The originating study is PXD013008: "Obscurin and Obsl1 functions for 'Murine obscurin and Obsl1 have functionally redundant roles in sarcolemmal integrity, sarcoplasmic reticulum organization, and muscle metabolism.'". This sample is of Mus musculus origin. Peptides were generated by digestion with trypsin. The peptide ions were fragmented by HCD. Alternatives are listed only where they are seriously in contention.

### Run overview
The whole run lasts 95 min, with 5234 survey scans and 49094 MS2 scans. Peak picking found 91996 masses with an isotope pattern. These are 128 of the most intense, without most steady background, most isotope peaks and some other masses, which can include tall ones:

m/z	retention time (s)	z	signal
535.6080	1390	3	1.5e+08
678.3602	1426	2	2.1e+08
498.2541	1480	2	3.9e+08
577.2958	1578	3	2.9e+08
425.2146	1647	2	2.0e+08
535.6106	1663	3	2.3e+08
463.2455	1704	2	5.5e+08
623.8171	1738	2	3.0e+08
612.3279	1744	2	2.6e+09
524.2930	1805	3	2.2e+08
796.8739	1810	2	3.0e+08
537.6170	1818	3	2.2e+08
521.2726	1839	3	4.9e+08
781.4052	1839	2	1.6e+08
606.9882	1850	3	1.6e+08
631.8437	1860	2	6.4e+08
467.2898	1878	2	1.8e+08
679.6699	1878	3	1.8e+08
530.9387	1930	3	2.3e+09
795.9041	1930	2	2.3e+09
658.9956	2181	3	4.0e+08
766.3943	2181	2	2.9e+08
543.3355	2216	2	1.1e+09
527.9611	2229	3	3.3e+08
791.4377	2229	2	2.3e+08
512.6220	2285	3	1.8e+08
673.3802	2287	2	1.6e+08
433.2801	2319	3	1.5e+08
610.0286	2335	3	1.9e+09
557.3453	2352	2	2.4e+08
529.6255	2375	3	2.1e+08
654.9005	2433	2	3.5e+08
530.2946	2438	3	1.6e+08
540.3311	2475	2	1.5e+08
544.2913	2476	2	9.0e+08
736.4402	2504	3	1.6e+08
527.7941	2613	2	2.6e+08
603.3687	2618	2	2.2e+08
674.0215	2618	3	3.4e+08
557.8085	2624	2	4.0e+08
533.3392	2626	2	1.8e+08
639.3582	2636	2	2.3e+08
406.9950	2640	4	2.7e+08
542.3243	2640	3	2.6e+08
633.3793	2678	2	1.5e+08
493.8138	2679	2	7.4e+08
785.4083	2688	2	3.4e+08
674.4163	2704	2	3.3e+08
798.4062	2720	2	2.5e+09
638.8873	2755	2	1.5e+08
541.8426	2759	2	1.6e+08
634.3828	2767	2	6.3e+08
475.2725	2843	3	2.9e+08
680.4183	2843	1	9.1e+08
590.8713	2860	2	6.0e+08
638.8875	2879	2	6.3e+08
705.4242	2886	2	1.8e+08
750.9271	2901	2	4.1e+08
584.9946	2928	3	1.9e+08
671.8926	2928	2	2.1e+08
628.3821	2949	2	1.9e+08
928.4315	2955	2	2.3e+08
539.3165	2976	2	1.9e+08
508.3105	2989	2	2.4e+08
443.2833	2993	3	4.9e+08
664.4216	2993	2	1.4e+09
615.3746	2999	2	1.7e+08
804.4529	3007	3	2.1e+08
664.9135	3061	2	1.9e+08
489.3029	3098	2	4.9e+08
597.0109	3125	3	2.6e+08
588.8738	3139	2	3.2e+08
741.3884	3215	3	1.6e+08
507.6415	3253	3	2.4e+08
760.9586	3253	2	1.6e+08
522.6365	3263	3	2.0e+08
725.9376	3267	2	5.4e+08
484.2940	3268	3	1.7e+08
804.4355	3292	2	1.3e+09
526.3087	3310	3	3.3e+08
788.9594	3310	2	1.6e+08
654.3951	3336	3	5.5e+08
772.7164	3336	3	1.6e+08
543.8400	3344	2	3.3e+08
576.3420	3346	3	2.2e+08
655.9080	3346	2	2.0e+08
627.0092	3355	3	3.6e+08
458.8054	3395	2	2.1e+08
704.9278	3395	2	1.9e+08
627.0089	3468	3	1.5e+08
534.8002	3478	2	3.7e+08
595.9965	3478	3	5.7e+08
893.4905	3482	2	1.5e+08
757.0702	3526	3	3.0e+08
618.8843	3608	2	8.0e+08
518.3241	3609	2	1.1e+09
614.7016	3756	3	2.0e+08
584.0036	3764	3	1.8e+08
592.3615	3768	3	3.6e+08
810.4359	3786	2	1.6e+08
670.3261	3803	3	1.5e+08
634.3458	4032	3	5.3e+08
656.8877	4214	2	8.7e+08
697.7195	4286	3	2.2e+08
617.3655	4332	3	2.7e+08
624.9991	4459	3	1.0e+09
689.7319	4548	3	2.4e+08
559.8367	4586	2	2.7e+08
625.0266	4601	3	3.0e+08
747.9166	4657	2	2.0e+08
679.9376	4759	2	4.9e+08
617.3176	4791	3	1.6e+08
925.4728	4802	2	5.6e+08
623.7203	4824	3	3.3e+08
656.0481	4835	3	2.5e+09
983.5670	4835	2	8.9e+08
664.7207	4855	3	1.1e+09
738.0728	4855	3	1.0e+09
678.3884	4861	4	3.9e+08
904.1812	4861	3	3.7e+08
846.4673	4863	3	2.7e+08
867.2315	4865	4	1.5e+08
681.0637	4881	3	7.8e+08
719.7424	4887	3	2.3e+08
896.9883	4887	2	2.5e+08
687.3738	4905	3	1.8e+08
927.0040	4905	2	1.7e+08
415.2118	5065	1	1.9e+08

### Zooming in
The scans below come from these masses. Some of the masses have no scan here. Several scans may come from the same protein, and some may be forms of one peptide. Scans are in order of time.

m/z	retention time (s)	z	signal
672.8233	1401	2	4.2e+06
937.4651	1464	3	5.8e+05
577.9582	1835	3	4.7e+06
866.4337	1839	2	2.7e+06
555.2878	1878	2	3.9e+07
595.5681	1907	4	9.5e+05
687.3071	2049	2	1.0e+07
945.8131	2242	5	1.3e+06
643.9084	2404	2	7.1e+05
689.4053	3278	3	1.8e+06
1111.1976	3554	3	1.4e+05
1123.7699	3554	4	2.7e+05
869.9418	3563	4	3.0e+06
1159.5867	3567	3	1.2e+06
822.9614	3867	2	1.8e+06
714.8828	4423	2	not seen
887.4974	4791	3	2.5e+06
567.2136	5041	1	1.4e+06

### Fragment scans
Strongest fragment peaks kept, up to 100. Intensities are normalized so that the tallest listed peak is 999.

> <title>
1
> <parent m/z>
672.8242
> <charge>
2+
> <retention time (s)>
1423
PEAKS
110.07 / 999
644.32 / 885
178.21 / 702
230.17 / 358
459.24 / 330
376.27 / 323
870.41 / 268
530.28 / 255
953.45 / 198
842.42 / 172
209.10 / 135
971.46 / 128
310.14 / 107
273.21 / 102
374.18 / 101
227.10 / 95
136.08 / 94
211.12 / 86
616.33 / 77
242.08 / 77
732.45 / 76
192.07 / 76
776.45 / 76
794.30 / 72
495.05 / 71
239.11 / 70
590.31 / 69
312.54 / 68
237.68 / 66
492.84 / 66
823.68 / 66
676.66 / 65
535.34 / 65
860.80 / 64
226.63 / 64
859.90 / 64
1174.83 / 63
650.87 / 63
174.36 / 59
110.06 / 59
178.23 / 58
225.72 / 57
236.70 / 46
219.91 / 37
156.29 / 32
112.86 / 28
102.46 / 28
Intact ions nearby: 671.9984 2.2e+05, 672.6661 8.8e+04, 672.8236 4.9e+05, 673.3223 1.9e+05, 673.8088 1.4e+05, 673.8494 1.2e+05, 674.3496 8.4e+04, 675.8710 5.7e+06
Possible sequences:
* (+229.16)-NDANPETHAF (firm)
Source protein: Aconitate hydratase, mitochondrial (Aco2, Q99KI0)
Fragment annotation: 110.07 = Imm-H | 209.10 = internal HA | 211.12 = internal TH-CO | 227.10 = internal PE | 230.17 = tag ion | 239.11 = internal TH | 374.18 = y3 | 459.24 = b2 | 530.28 = b3 | 644.32 = b4 | 842.42 = a6 | 870.41 = b6 | 953.45 = b7-H2O | 971.46 = b7

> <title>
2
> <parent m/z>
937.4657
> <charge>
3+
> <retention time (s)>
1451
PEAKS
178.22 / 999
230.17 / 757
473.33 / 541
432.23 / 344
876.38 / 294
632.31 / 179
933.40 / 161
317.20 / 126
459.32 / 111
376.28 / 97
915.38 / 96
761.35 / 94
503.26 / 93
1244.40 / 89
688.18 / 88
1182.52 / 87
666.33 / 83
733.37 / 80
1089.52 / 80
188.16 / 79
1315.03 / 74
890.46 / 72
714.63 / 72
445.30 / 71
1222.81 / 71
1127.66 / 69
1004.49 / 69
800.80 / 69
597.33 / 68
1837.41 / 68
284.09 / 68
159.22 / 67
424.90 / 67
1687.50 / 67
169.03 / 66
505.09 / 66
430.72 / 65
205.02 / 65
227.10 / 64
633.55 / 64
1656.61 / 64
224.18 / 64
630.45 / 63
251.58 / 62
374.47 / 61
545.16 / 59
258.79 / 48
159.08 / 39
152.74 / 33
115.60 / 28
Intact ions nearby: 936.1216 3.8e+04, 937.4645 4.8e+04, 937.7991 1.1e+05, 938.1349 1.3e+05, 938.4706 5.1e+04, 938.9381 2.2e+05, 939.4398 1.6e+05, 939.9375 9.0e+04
Possible sequences:
* (+229.16)-SDAEEDGVTGSQDEEDSK(+229.16)PK(+229.16) (firm)
Source protein: Calnexin (Canx, P35564)
Fragment annotation: 230.17 = tag ion | 317.20 = b1 | 376.28 = y1 | 432.23 = b2 | 459.32 = y4²⁺ | 473.33 = y2 | 503.26 = b3 | 632.31 = b4 | 761.35 = b5 | 876.38 = b6 | 915.38 = b7-H2O | 933.40 = b7

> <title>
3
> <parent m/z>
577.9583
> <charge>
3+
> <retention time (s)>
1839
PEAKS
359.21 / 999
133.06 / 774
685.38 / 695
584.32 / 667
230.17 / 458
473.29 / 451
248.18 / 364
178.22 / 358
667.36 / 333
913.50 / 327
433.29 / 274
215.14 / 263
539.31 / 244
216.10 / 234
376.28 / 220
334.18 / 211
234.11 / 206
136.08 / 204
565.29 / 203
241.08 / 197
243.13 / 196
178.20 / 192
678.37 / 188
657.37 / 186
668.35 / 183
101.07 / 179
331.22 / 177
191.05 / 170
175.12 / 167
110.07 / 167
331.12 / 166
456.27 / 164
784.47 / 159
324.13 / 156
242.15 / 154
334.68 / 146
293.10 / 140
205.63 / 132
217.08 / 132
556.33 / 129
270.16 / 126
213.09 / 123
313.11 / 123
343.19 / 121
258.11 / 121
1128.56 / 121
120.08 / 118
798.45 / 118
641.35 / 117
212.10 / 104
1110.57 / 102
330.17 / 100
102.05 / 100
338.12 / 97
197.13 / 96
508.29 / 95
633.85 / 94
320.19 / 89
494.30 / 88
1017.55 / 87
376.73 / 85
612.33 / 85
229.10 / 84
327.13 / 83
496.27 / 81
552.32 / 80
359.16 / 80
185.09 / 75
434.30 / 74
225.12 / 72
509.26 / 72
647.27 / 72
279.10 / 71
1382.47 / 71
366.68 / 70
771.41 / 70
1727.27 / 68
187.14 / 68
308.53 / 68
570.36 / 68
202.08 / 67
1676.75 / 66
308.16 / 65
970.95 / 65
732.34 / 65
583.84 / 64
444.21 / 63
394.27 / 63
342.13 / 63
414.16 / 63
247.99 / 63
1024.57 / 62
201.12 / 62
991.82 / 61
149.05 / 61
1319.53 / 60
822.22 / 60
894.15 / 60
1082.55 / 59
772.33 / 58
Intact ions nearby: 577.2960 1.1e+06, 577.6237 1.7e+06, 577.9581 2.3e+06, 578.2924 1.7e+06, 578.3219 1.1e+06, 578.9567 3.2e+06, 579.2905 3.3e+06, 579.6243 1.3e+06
Possible sequences:
* (+229.16)-EPQTLDSQIQETN (firm)
Source protein: Isoform 2 of Microtubule-associated protein 4 (Map4, P27546-2) (or a close relative)
Fragment annotation: 101.07 = Imm-Q | 102.05 = Imm-E | 133.06 = y1 | 216.10 = y2-H2O | 217.08 = y2-NH3 | 230.17 = tag ion | 234.11 = y2 | 313.11 = internal DSQ-H2O | 330.17 = internal TLD | 331.12 = internal DSQ | 331.22 = a1 | 359.21 = b1 | 444.21 = internal LDSQ | 456.27 = b2 | 556.33 = a3 | 584.32 = b3 | 657.37 = a4 | 667.36 = b4-H2O | 668.35 = b4-NH3 | 685.38 = b4 | 732.34 = y6 | 798.45 = b5 | 913.50 = b6 | 1110.57 = b8-H2O | 1128.56 = b8

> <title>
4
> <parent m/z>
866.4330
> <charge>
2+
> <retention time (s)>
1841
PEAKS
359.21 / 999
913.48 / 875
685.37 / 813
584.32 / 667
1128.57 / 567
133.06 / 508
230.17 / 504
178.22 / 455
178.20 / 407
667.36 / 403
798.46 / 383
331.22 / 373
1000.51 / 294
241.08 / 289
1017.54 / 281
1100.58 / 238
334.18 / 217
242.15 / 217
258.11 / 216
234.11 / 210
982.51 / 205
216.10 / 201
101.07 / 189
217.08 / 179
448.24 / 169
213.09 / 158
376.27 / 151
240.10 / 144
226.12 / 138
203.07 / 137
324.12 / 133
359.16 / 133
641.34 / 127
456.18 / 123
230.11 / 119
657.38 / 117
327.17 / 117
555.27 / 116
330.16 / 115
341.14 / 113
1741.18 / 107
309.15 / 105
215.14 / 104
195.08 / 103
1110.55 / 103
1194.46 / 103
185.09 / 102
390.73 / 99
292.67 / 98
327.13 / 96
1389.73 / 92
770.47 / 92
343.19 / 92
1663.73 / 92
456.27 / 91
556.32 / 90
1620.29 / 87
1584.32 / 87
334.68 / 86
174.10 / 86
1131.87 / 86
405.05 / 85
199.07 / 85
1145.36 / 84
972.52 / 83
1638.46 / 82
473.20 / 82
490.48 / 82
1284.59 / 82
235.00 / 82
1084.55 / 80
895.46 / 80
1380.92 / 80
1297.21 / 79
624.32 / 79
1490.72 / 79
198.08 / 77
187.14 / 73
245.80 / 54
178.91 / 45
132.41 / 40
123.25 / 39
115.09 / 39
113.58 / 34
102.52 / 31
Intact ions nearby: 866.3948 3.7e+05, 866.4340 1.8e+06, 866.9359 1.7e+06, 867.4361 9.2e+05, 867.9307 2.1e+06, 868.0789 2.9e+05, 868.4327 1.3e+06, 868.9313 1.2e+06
Same neutral mass as scan 3, at another charge and at about the same time. The peaks in common include that scan's b2, b3, b4, b5, b6, b8, y1 and y2.
Possible sequences:
* (+229.16)-EPQTLDSQIQETN (firm)
Source protein: Isoform 2 of Microtubule-associated protein 4 (Map4, P27546-2) (or a close relative)
Fragment annotation: 101.07 = Imm-Q | 133.06 = y1 | 187.14 = internal TL-CO | 203.07 = internal DS | 215.14 = internal TL | 216.10 = y2-H2O | 217.08 = y2-NH3 | 226.12 = internal PQ | 230.11 = internal QT | 230.17 = tag ion | 234.11 = y2 | 240.10 = internal QE-H2O | 242.15 = internal QI | 258.11 = internal QE | 327.17 = internal PQT | 330.16 = internal TLD | 331.22 = a1 | 359.16 = internal QET | 359.21 = b1 | 456.27 = b2 | 473.20 = y4-H2O | 555.27 = internal PQTLD | 556.32 = a3 | 584.32 = b3 | 657.38 = a4 | 667.36 = b4-H2O | 685.37 = b4 | 798.46 = b5 | 913.48 = b6 | 972.52 = a7 | 982.51 = b7-H2O | 1000.51 = b7 | 1100.58 = a8 | 1128.57 = b8

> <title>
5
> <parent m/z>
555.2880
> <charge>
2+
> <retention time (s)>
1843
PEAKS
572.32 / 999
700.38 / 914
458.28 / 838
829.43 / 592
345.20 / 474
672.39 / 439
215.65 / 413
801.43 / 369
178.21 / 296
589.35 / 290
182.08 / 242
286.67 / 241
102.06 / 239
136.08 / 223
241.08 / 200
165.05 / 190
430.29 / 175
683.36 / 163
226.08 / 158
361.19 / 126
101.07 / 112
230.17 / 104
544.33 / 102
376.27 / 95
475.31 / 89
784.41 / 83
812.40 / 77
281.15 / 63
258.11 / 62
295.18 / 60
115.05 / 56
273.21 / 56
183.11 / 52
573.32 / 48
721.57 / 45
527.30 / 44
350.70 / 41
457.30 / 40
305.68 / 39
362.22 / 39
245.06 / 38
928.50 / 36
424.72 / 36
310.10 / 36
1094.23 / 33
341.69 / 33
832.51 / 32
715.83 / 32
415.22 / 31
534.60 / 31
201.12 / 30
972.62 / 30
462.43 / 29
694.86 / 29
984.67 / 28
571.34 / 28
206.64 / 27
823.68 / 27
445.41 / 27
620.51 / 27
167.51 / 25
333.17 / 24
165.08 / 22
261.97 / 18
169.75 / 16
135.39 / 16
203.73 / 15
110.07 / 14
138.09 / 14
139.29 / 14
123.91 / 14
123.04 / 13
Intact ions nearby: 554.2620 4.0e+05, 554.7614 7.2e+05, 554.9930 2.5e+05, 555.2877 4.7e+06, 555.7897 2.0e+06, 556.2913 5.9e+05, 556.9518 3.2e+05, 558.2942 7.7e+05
Possible sequences:
* (+229.16)-DINQEVY (firm)
Source protein: Aconitate hydratase, mitochondrial (Aco2, Q99KI0)
Fragment annotation: 101.07 = Imm-Q | 102.06 = Imm-E | 136.08 = Imm-Y | 182.08 = y1 | 230.17 = tag ion | 258.11 = internal QE | 281.15 = y2 | 345.20 = b1 | 430.29 = a2 | 458.28 = b2 | 544.33 = a3 | 572.32 = b3 | 672.39 = a4 | 683.36 = b4-NH3 | 700.38 = b4 | 801.43 = a5 | 812.40 = b5-NH3 | 829.43 = b5

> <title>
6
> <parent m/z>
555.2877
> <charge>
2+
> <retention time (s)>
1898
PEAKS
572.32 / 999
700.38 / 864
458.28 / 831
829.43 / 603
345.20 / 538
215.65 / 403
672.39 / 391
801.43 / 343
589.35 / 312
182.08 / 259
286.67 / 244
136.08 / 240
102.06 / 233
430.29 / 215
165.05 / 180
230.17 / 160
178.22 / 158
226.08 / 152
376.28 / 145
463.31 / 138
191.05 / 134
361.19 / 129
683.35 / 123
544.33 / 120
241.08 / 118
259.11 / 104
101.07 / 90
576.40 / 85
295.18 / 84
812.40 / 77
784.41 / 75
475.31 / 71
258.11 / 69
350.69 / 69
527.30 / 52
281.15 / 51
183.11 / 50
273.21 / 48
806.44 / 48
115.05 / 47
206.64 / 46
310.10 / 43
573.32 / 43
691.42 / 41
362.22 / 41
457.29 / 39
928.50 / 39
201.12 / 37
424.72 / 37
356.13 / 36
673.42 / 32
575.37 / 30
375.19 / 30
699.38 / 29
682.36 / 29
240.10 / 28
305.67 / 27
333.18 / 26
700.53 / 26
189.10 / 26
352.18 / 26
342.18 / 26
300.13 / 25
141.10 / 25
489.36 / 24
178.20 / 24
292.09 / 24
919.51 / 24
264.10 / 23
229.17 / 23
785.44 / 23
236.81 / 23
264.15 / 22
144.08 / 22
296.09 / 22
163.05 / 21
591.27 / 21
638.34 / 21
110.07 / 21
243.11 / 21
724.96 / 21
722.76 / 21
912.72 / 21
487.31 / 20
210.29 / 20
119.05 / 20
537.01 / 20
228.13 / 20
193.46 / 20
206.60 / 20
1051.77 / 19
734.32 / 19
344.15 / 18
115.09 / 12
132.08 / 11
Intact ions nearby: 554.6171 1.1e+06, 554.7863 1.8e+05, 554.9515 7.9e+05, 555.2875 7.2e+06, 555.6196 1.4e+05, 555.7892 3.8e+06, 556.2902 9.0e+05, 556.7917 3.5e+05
The same precursor as scan 5. Shared peaks include scan 5's b1, b2, b3, b4, b5, y1 and y2.
Possible sequences:
* (+229.16)-DINQEVY (firm)
Source protein: Aconitate hydratase, mitochondrial (Aco2, Q99KI0)
Fragment annotation: 101.07 = Imm-Q | 102.06 = Imm-E | 136.08 = Imm-Y | 182.08 = y1 | 228.13 = internal IN | 230.17 = tag ion | 240.10 = internal QE-H2O | 243.11 = internal NQ | 258.11 = internal QE | 281.15 = y2 | 345.20 = b1 | 430.29 = a2 | 458.28 = b2 | 544.33 = a3 | 572.32 = b3 | 672.39 = a4 | 683.35 = b4-NH3 | 700.38 = b4 | 801.43 = a5 | 812.40 = b5-NH3 | 829.43 = b5 | 928.50 = b6

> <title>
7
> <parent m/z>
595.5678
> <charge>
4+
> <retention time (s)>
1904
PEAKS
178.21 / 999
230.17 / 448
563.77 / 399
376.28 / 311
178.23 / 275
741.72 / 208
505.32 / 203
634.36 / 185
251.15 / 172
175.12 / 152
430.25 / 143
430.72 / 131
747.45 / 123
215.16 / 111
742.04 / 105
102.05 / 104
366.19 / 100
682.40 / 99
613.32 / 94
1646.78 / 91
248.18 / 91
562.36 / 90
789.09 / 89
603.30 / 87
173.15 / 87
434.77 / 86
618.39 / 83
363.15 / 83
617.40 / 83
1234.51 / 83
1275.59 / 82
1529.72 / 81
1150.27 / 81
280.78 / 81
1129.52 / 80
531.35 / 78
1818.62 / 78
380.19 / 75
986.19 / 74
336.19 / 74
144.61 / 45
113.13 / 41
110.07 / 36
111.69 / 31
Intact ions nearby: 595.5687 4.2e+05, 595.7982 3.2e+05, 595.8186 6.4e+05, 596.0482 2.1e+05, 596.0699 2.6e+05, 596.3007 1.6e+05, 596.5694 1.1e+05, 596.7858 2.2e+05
Possible sequences:
* (+229.16)-RDEEEEEEK(+229.16)LEEK(+229.16) (good)
Source protein: Calnexin (Canx, P35564)
Fragment annotation: 102.05 = Imm-E | 230.17 = tag ion | 251.15 = b2²⁺ | 376.28 = y1 | 505.32 = y2 | 613.32 = b3-NH3 | 634.36 = y3 | 747.45 = y4

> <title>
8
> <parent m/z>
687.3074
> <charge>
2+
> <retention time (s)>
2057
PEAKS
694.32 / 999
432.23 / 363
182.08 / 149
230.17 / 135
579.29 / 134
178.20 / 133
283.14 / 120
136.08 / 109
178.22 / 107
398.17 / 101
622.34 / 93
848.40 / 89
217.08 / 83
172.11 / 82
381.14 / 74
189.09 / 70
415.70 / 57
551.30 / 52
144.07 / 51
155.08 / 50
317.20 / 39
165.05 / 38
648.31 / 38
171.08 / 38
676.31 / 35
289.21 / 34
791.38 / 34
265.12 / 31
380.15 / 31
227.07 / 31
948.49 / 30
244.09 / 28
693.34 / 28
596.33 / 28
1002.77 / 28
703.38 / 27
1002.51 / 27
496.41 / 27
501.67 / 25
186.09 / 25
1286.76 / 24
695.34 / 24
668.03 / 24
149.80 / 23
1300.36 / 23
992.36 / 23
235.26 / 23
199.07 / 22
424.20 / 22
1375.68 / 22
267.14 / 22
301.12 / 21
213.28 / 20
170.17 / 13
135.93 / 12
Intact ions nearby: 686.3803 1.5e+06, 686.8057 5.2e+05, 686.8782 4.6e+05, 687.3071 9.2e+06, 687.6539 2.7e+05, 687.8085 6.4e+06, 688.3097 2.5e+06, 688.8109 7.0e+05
Possible sequences:
* (+229.16)-SDFDPGQDTY (firm)
Source protein: Aconitate hydratase, mitochondrial (Aco2, Q99KI0)
Fragment annotation: 136.08 = Imm-Y | 155.08 = internal PG | 182.08 = y1 | 186.09 = internal GQ | 189.09 = internal DT-CO | 217.08 = internal DT | 230.17 = tag ion | 244.09 = internal QD | 265.12 = y2-H2O | 283.14 = internal PGQ | 289.21 = a1 | 301.12 = internal GQD | 317.20 = b1 | 380.15 = y3-H2O | 398.17 = internal DPGQ | 432.23 = b2 | 551.30 = a3 | 579.29 = b3 | 694.32 = b4 | 791.38 = b5 | 848.40 = b6

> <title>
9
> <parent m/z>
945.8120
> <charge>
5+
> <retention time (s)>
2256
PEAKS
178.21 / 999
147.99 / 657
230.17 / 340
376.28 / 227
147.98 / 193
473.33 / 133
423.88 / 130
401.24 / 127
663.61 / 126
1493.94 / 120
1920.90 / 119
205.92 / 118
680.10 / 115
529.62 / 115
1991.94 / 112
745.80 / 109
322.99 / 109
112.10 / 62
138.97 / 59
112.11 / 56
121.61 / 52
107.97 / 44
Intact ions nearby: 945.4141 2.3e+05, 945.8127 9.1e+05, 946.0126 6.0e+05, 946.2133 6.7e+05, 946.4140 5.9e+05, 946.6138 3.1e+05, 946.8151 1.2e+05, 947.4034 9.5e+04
Possible sequences: no reliable match

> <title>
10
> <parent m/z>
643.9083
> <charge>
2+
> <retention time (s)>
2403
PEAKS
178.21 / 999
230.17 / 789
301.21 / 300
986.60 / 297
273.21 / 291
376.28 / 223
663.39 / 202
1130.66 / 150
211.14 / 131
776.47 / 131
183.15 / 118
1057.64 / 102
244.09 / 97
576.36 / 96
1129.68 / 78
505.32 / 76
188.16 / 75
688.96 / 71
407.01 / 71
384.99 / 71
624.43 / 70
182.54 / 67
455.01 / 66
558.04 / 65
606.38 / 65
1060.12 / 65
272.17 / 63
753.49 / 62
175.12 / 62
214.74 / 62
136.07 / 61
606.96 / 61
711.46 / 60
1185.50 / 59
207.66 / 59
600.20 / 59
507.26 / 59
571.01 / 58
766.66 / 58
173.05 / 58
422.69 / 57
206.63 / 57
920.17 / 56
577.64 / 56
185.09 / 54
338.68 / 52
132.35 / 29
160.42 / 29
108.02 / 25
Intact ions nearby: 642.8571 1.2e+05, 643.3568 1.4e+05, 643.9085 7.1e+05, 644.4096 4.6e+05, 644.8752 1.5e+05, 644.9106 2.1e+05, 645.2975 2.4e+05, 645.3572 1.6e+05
Possible sequences:
* (+229.16)-APIISAEK(+229.16) (firm)
Source protein: Tubulin alpha-8 chain (Tuba8, Q9JJZ2) (or a close relative)
Fragment annotation: 230.17 = tag ion | 273.21 = a1 | 301.21 = b1 | 376.28 = y1 | 505.32 = y2 | 576.36 = y3 | 624.43 = b4 | 663.39 = y4 | 711.46 = b5 | 776.47 = y5 | 986.60 = y7

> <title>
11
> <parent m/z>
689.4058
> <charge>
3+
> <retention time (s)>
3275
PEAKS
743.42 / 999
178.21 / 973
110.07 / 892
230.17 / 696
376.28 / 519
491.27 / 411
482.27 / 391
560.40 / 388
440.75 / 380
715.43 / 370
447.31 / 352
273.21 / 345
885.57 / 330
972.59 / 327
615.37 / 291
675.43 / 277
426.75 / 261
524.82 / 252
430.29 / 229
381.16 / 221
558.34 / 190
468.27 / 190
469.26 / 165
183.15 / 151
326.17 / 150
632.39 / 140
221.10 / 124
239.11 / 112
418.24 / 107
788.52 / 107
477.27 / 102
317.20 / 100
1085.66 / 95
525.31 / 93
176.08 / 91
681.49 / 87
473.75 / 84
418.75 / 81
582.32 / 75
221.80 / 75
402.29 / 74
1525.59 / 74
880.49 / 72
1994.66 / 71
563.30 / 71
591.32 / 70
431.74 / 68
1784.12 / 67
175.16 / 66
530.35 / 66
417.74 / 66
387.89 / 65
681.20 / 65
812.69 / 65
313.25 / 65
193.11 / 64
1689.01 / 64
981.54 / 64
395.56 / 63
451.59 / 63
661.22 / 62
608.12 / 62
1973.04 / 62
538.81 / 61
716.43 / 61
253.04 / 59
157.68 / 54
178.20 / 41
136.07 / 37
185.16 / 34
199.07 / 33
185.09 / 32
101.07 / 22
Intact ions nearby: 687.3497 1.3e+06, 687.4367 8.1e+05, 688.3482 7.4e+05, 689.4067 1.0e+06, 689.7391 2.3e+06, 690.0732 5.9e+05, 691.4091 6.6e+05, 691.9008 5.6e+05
Possible sequences:
* (+229.16)-SIQGQHTISPLDLAK(+229.16) (firm)
Source protein: Poly(rC)-binding protein 1 (Pcbp1, P60335)
Fragment annotation: 101.07 = Imm-Q | 110.07 = Imm-H | 185.09 = internal SP | 221.10 = internal HT-H2O | 230.17 = tag ion | 239.11 = internal HT | 317.20 = b1 | 326.17 = internal PLD | 376.28 = y1 | 402.29 = a2 | 430.29 = b2 | 431.74 = b6-H2O²⁺ | 440.75 = b6²⁺ | 447.31 = y2 | 482.27 = b7-H2O²⁺ | 491.27 = b7²⁺ | 530.35 = a3 | 538.81 = b8-H2O²⁺ | 558.34 = b3 | 560.40 = y3 | 582.32 = b9-H2O²⁺ | 591.32 = b9²⁺ | 615.37 = b4 | 675.43 = y4 | 715.43 = a5 | 743.42 = b5 | 788.52 = y5 | 880.49 = b6 | 885.57 = y6 | 972.59 = y7 | 981.54 = b7 | 1085.66 = y8

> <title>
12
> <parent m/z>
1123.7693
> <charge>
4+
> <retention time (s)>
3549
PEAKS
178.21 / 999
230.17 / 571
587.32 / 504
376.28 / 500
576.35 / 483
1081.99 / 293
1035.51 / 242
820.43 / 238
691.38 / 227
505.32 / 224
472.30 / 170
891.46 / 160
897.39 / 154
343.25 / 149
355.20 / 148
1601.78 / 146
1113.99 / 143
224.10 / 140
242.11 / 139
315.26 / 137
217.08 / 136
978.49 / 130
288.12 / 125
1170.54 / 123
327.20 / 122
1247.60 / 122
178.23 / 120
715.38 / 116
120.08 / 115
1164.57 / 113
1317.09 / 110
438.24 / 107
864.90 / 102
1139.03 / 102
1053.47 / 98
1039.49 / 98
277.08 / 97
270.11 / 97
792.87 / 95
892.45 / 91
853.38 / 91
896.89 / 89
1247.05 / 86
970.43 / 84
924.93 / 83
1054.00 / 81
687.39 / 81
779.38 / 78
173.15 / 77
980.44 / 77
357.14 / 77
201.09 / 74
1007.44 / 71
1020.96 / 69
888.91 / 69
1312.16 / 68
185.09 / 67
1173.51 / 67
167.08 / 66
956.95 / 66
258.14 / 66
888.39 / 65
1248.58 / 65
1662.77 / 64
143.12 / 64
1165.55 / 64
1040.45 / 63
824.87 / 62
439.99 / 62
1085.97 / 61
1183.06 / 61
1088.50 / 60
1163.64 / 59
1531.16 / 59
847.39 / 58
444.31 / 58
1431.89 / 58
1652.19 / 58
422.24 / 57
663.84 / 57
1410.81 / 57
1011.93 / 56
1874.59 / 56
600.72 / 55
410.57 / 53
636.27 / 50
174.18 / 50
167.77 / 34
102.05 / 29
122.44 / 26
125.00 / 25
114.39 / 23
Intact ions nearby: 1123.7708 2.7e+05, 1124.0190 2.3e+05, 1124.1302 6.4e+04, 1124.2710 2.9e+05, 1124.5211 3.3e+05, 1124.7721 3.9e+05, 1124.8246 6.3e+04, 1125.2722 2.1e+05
Possible sequences:
* (+229.16)-LEDQM(+15.99)QEDREEGSFTEGLSEASLPSGLM(+15.99)EGSAEDAEK(+229.16) (firm)
Source protein: Caveolae-associated protein 2 (Cavin2, Q63918)
Fragment annotation: 102.05 = Imm-E | 120.08 = Imm-F | 224.10 = internal PSG-H2O | 230.17 = tag ion | 242.11 = internal PSG | 258.14 = internal GLS | 270.11 = internal TEG-H2O | 288.12 = internal TEG | 315.26 = a1 | 343.25 = b1 | 355.20 = internal LPSG | 376.28 = y1 | 444.31 = a2 | 472.30 = b2 | 505.32 = y2 | 576.35 = y3 | 587.32 = b3 | 687.39 = a4 | 691.38 = y4 | 715.38 = b4 | 820.43 = y5 | 824.87 = b11²⁺ | 853.38 = b12²⁺ | 888.39 = b13-NH3²⁺ | 891.46 = y6 | 896.89 = b13²⁺ | 897.39 = b13²⁺+i | 924.93 = y16-NH3²⁺ | 970.43 = b14²⁺ | 978.49 = y7 | 1011.93 = b15-H2O²⁺ | 1020.96 = b15²⁺ | 1035.51 = y8 | 1113.99 = b17²⁺ | 1164.57 = y9 | 1170.54 = b18²⁺ | 1247.60 = y10-CH4SO | 1601.78 = y14-CH4SO

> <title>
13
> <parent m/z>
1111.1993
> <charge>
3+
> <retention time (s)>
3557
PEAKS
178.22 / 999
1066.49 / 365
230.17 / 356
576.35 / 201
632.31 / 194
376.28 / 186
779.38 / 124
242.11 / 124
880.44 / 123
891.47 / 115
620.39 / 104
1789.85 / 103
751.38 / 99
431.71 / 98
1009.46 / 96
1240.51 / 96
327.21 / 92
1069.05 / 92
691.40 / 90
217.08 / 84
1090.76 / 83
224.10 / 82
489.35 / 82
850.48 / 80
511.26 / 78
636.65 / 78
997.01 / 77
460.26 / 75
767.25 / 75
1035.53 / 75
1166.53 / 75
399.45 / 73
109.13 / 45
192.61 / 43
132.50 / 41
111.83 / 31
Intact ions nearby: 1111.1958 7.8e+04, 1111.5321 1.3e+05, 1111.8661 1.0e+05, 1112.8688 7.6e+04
Compared with scan 12, the neutral mass is about 1160.47 Da lighter. The peaks in common include scan 12's y1, y3, y6 and y8.
Possible sequences:
* (+229.16)-EEGSFTEGLSEASLPSGLM(+15.99)EGSAEDAEK(+229.16) (good)
Source protein: Caveolae-associated protein 2 (Cavin2, Q63918)
Fragment annotation: 224.10 = internal PSG-H2O | 230.17 = tag ion | 242.11 = internal PSG | 376.28 = y1 | 460.26 = a2 | 576.35 = y3 | 632.31 = b4 | 779.38 = b5 | 880.44 = b6 | 891.47 = y6 | 1009.46 = b7 | 1035.53 = y8 | 1066.49 = b8

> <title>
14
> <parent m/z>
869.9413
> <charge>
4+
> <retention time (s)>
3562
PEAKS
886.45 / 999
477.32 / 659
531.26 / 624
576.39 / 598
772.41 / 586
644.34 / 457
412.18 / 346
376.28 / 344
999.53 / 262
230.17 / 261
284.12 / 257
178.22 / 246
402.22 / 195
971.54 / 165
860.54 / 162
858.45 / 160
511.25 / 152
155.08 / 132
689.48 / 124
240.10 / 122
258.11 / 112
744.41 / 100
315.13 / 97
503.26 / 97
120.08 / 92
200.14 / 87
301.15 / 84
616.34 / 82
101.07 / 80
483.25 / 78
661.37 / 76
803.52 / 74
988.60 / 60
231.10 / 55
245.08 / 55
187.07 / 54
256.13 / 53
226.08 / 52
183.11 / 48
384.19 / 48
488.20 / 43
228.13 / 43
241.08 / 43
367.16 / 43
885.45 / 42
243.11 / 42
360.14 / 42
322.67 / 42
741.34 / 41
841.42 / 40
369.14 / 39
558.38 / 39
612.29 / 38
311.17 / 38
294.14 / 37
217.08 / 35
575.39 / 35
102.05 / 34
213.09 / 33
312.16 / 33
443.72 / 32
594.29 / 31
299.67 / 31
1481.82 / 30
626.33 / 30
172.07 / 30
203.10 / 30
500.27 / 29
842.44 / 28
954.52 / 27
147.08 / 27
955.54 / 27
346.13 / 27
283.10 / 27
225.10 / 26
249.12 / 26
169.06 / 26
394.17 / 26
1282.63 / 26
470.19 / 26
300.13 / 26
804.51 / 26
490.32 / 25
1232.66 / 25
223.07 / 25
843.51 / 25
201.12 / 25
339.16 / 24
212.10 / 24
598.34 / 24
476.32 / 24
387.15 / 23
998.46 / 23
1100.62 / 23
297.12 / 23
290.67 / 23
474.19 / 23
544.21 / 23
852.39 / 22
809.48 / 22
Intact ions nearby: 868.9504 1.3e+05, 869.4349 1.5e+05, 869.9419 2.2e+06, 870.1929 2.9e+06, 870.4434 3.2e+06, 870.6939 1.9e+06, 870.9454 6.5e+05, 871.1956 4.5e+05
Possible sequences:
* (+229.16)-GDELQNIPGEQVTEEQFTDEQGNIVTK(+229.16) (firm)
Source protein: Ankyrin-1 (Ank1, Q02357)
Fragment annotation: 101.07 = Imm-Q | 102.05 = Imm-E | 120.08 = Imm-F | 155.08 = internal PG | 169.06 = internal GE-H2O | 172.07 = internal GN | 183.11 = internal VT-H2O | 187.07 = internal GE | 200.14 = internal NI-CO | 201.12 = internal VT | 203.10 = internal TE-CO | 213.09 = internal TE-H2O | 217.08 = internal TD | 228.13 = internal NI | 230.17 = tag ion | 231.10 = internal TE | 240.10 = internal EQ-H2O | 243.11 = internal QN | 245.08 = internal DE | 249.12 = internal FT | 258.11 = internal EQ | 284.12 = internal PGE | 297.12 = internal GEQ-H2O | 300.13 = internal QGN | 315.13 = internal GEQ | 369.14 = internal EEQ-H2O | 376.28 = y1 | 387.15 = internal EEQ | 402.22 = b2 | 412.18 = internal PGEQ | 477.32 = y2 | 503.26 = a3 | 511.25 = internal PGEQV | 531.26 = b3 | 558.38 = y3-H2O | 576.39 = y3 | 644.34 = b4 | 689.48 = y4 | 744.41 = a5 | 772.41 = b5 | 803.52 = y5 | 843.51 = y6-NH3 | 858.45 = a6 | 860.54 = y6 | 886.45 = b6 | 971.54 = a7 | 988.60 = y7 | 999.53 = b7 | 1100.62 = y8-NH3 | 1232.66 = y9

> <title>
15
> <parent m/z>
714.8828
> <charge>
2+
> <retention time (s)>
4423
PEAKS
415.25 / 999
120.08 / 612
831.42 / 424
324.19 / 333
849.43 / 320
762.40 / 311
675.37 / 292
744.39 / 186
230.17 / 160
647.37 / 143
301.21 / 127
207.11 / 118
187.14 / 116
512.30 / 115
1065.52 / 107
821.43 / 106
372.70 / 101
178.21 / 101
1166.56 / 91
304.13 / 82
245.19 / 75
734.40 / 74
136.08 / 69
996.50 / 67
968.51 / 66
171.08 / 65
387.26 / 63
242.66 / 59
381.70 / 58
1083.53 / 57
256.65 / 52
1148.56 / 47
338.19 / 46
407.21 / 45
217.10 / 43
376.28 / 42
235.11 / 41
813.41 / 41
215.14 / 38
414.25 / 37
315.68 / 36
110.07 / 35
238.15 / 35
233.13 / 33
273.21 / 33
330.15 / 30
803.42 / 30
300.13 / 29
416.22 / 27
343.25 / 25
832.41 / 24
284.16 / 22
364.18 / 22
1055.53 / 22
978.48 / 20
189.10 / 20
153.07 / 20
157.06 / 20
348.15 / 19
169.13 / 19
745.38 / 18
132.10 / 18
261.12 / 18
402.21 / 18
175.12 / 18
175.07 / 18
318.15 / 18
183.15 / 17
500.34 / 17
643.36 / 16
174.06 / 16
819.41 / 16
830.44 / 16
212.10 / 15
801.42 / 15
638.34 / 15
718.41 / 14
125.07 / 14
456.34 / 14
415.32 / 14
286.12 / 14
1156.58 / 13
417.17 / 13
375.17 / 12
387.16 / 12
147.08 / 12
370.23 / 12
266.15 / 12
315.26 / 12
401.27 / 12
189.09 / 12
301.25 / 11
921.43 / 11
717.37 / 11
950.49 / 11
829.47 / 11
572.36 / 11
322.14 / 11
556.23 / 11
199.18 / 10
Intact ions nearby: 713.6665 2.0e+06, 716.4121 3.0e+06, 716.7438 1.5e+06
Possible sequences:
* (+229.16)-ANPYSSFSTLL (firm)
Source protein: NADH-ubiquinone oxidoreductase chain 5 (Mtnd5, P03921)
Fragment annotation: 120.08 = Imm-F | 132.10 = y1 | 136.08 = Imm-Y | 147.08 = internal SS-CO | 157.06 = internal SS-H2O | 171.08 = internal ST-H2O | 175.07 = internal SS | 187.14 = internal TL-CO | 189.09 = internal ST | 207.11 = internal SF-CO | 212.10 = internal NP | 215.14 = internal TL | 217.10 = internal SF-H2O | 230.17 = tag ion | 233.13 = internal PY-CO | 235.11 = internal SF | 245.19 = y2 | 261.12 = internal PY | 273.21 = a1 | 301.21 = b1 | 304.13 = internal SSF-H2O | 322.14 = internal SSF | 330.15 = internal PYS-H2O | 348.15 = internal PYS | 387.26 = a2 | 415.25 = b2 | 512.30 = b3 | 647.37 = a4 | 675.37 = b4 | 734.40 = a5 | 744.39 = b5-H2O | 762.40 = b5 | 821.43 = a6 | 831.42 = b6-H2O | 832.41 = b6-NH3 | 849.43 = b6 | 968.51 = a7 | 978.48 = b7-H2O | 996.50 = b7 | 1055.53 = a8 | 1065.52 = b8-H2O | 1083.53 = b8 | 1166.56 = b9-H2O

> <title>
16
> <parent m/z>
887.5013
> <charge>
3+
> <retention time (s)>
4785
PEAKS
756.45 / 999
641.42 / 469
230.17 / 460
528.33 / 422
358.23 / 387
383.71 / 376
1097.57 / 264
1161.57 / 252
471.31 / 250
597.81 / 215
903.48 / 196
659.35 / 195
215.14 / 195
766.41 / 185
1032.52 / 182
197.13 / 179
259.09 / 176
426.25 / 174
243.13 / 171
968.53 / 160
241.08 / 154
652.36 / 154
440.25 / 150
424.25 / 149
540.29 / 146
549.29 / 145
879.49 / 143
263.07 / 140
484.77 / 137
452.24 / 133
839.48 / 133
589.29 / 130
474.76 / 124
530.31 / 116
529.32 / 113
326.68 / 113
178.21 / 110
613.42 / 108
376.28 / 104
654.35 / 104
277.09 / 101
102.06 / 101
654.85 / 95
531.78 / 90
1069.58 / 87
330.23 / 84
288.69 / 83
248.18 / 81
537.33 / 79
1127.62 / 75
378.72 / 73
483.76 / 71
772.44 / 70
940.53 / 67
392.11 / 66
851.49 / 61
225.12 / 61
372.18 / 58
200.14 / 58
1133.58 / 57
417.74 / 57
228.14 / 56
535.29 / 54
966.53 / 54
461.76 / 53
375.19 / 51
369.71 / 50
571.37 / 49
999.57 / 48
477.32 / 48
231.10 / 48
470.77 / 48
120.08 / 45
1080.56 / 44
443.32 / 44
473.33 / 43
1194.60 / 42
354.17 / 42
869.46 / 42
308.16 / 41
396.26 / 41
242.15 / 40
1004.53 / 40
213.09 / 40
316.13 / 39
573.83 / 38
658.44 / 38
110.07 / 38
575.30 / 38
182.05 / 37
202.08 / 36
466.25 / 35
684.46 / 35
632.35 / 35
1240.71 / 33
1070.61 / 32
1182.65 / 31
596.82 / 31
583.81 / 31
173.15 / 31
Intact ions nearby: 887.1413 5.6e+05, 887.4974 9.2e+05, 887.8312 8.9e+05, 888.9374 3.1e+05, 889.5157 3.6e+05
Possible sequences:
* (+229.16)-GHLDNISNNLLIGAINIEN(-17.03)GK(+229.16) (fair)
Source protein: Aconitate hydratase, mitochondrial (Aco2, Q99KI0), if the peptide is right
Fragment annotation: 102.06 = Imm-E | 110.07 = Imm-H | 230.17 = tag ion | 242.15 = internal IGA | 316.13 = internal SNN | 326.68 = b4²⁺ | 375.19 = b5-NH3²⁺ | 376.28 = y1 | 383.71 = b5²⁺ | 396.26 = a2 | 424.25 = b2 | 440.25 = b6²⁺ | 474.76 = b7-H2O²⁺ | 483.76 = b7²⁺ | 530.31 = y3 | 531.78 = b8-H2O²⁺ | 537.33 = b3 | 589.29 = b9-NH3²⁺ | 597.81 = b9²⁺ | 652.36 = b4 | 654.35 = b10²⁺ | 659.35 = y4 | 766.41 = b5 | 772.44 = y5 | 851.49 = a6 | 869.46 = y6-NH3 | 879.49 = b6 | 966.53 = b7 | 999.57 = y7 | 1070.61 = y8 | 1080.56 = b8 | 1127.62 = y9 | 1194.60 = b9 | 1240.71 = y10

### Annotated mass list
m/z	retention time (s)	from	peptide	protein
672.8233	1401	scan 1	(+229.16)-NDANPETHAF	Aco2
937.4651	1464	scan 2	(+229.16)-SDAEEDGVTGSQDEEDSK(+229.16)PK(+229.16)	Canx
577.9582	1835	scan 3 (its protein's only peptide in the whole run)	(+229.16)-EPQTLDSQIQETN	Map4 (or a close relative) (rests on one peptide)
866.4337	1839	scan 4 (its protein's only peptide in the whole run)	(+229.16)-EPQTLDSQIQETN	Map4 (or a close relative) (rests on one peptide)
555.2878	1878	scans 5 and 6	(+229.16)-DINQEVY	Aco2
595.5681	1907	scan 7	(+229.16)-RDEEEEEEK(+229.16)LEEK(+229.16)	Canx
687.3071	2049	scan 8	(+229.16)-SDFDPGQDTY	Aco2
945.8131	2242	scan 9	unknown	-
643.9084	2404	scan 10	(+229.16)-APIISAEK(+229.16)	Tuba8 (or a close relative)
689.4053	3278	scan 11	(+229.16)-SIQGQHTISPLDLAK(+229.16)	Pcbp1
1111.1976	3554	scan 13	(+229.16)-EEGSFTEGLSEASLPSGLM(+15.99)EGSAEDAEK(+229.16)	Cavin2
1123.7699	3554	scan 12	(+229.16)-LEDQM(+15.99)QEDREEGSFTEGLSEASLPSGLM(+15.99)EGSAEDAEK(+229.16)	Cavin2
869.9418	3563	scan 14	(+229.16)-GDELQNIPGEQVTEEQFTDEQGNIVTK(+229.16)	Ank1
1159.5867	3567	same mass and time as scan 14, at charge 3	(+229.16)-GDELQNIPGEQVTEEQFTDEQGNIVTK(+229.16)	Ank1
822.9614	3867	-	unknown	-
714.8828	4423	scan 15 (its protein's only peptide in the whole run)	(+229.16)-ANPYSSFSTLL	Mtnd5 (rests on one peptide)
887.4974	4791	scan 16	(+229.16)-GHLDNISNNLLIGAINIEN(-17.03)GK(+229.16) (uncertain)	Aco2, if the peptide is right
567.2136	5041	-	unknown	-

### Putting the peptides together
- Scans 1, 5, 6 and 8: 3 peptides of Aconitate hydratase, mitochondrial (Aco2, Q99KI0). These scans cover residues 145-151, 480-489 and 535-544 of its 780 residues. Scan 16 may belong here too.
- Scans 2 and 7: 2 peptides of Calnexin (Canx, P35564). These scans cover residues 538-550 and 553-572 of its 591 residues.
- Scans 12 and 13: 2 peptides of Caveolae-associated protein 2 (Cavin2, Q63918). These scans cover residues 315-351 of its 418 residues.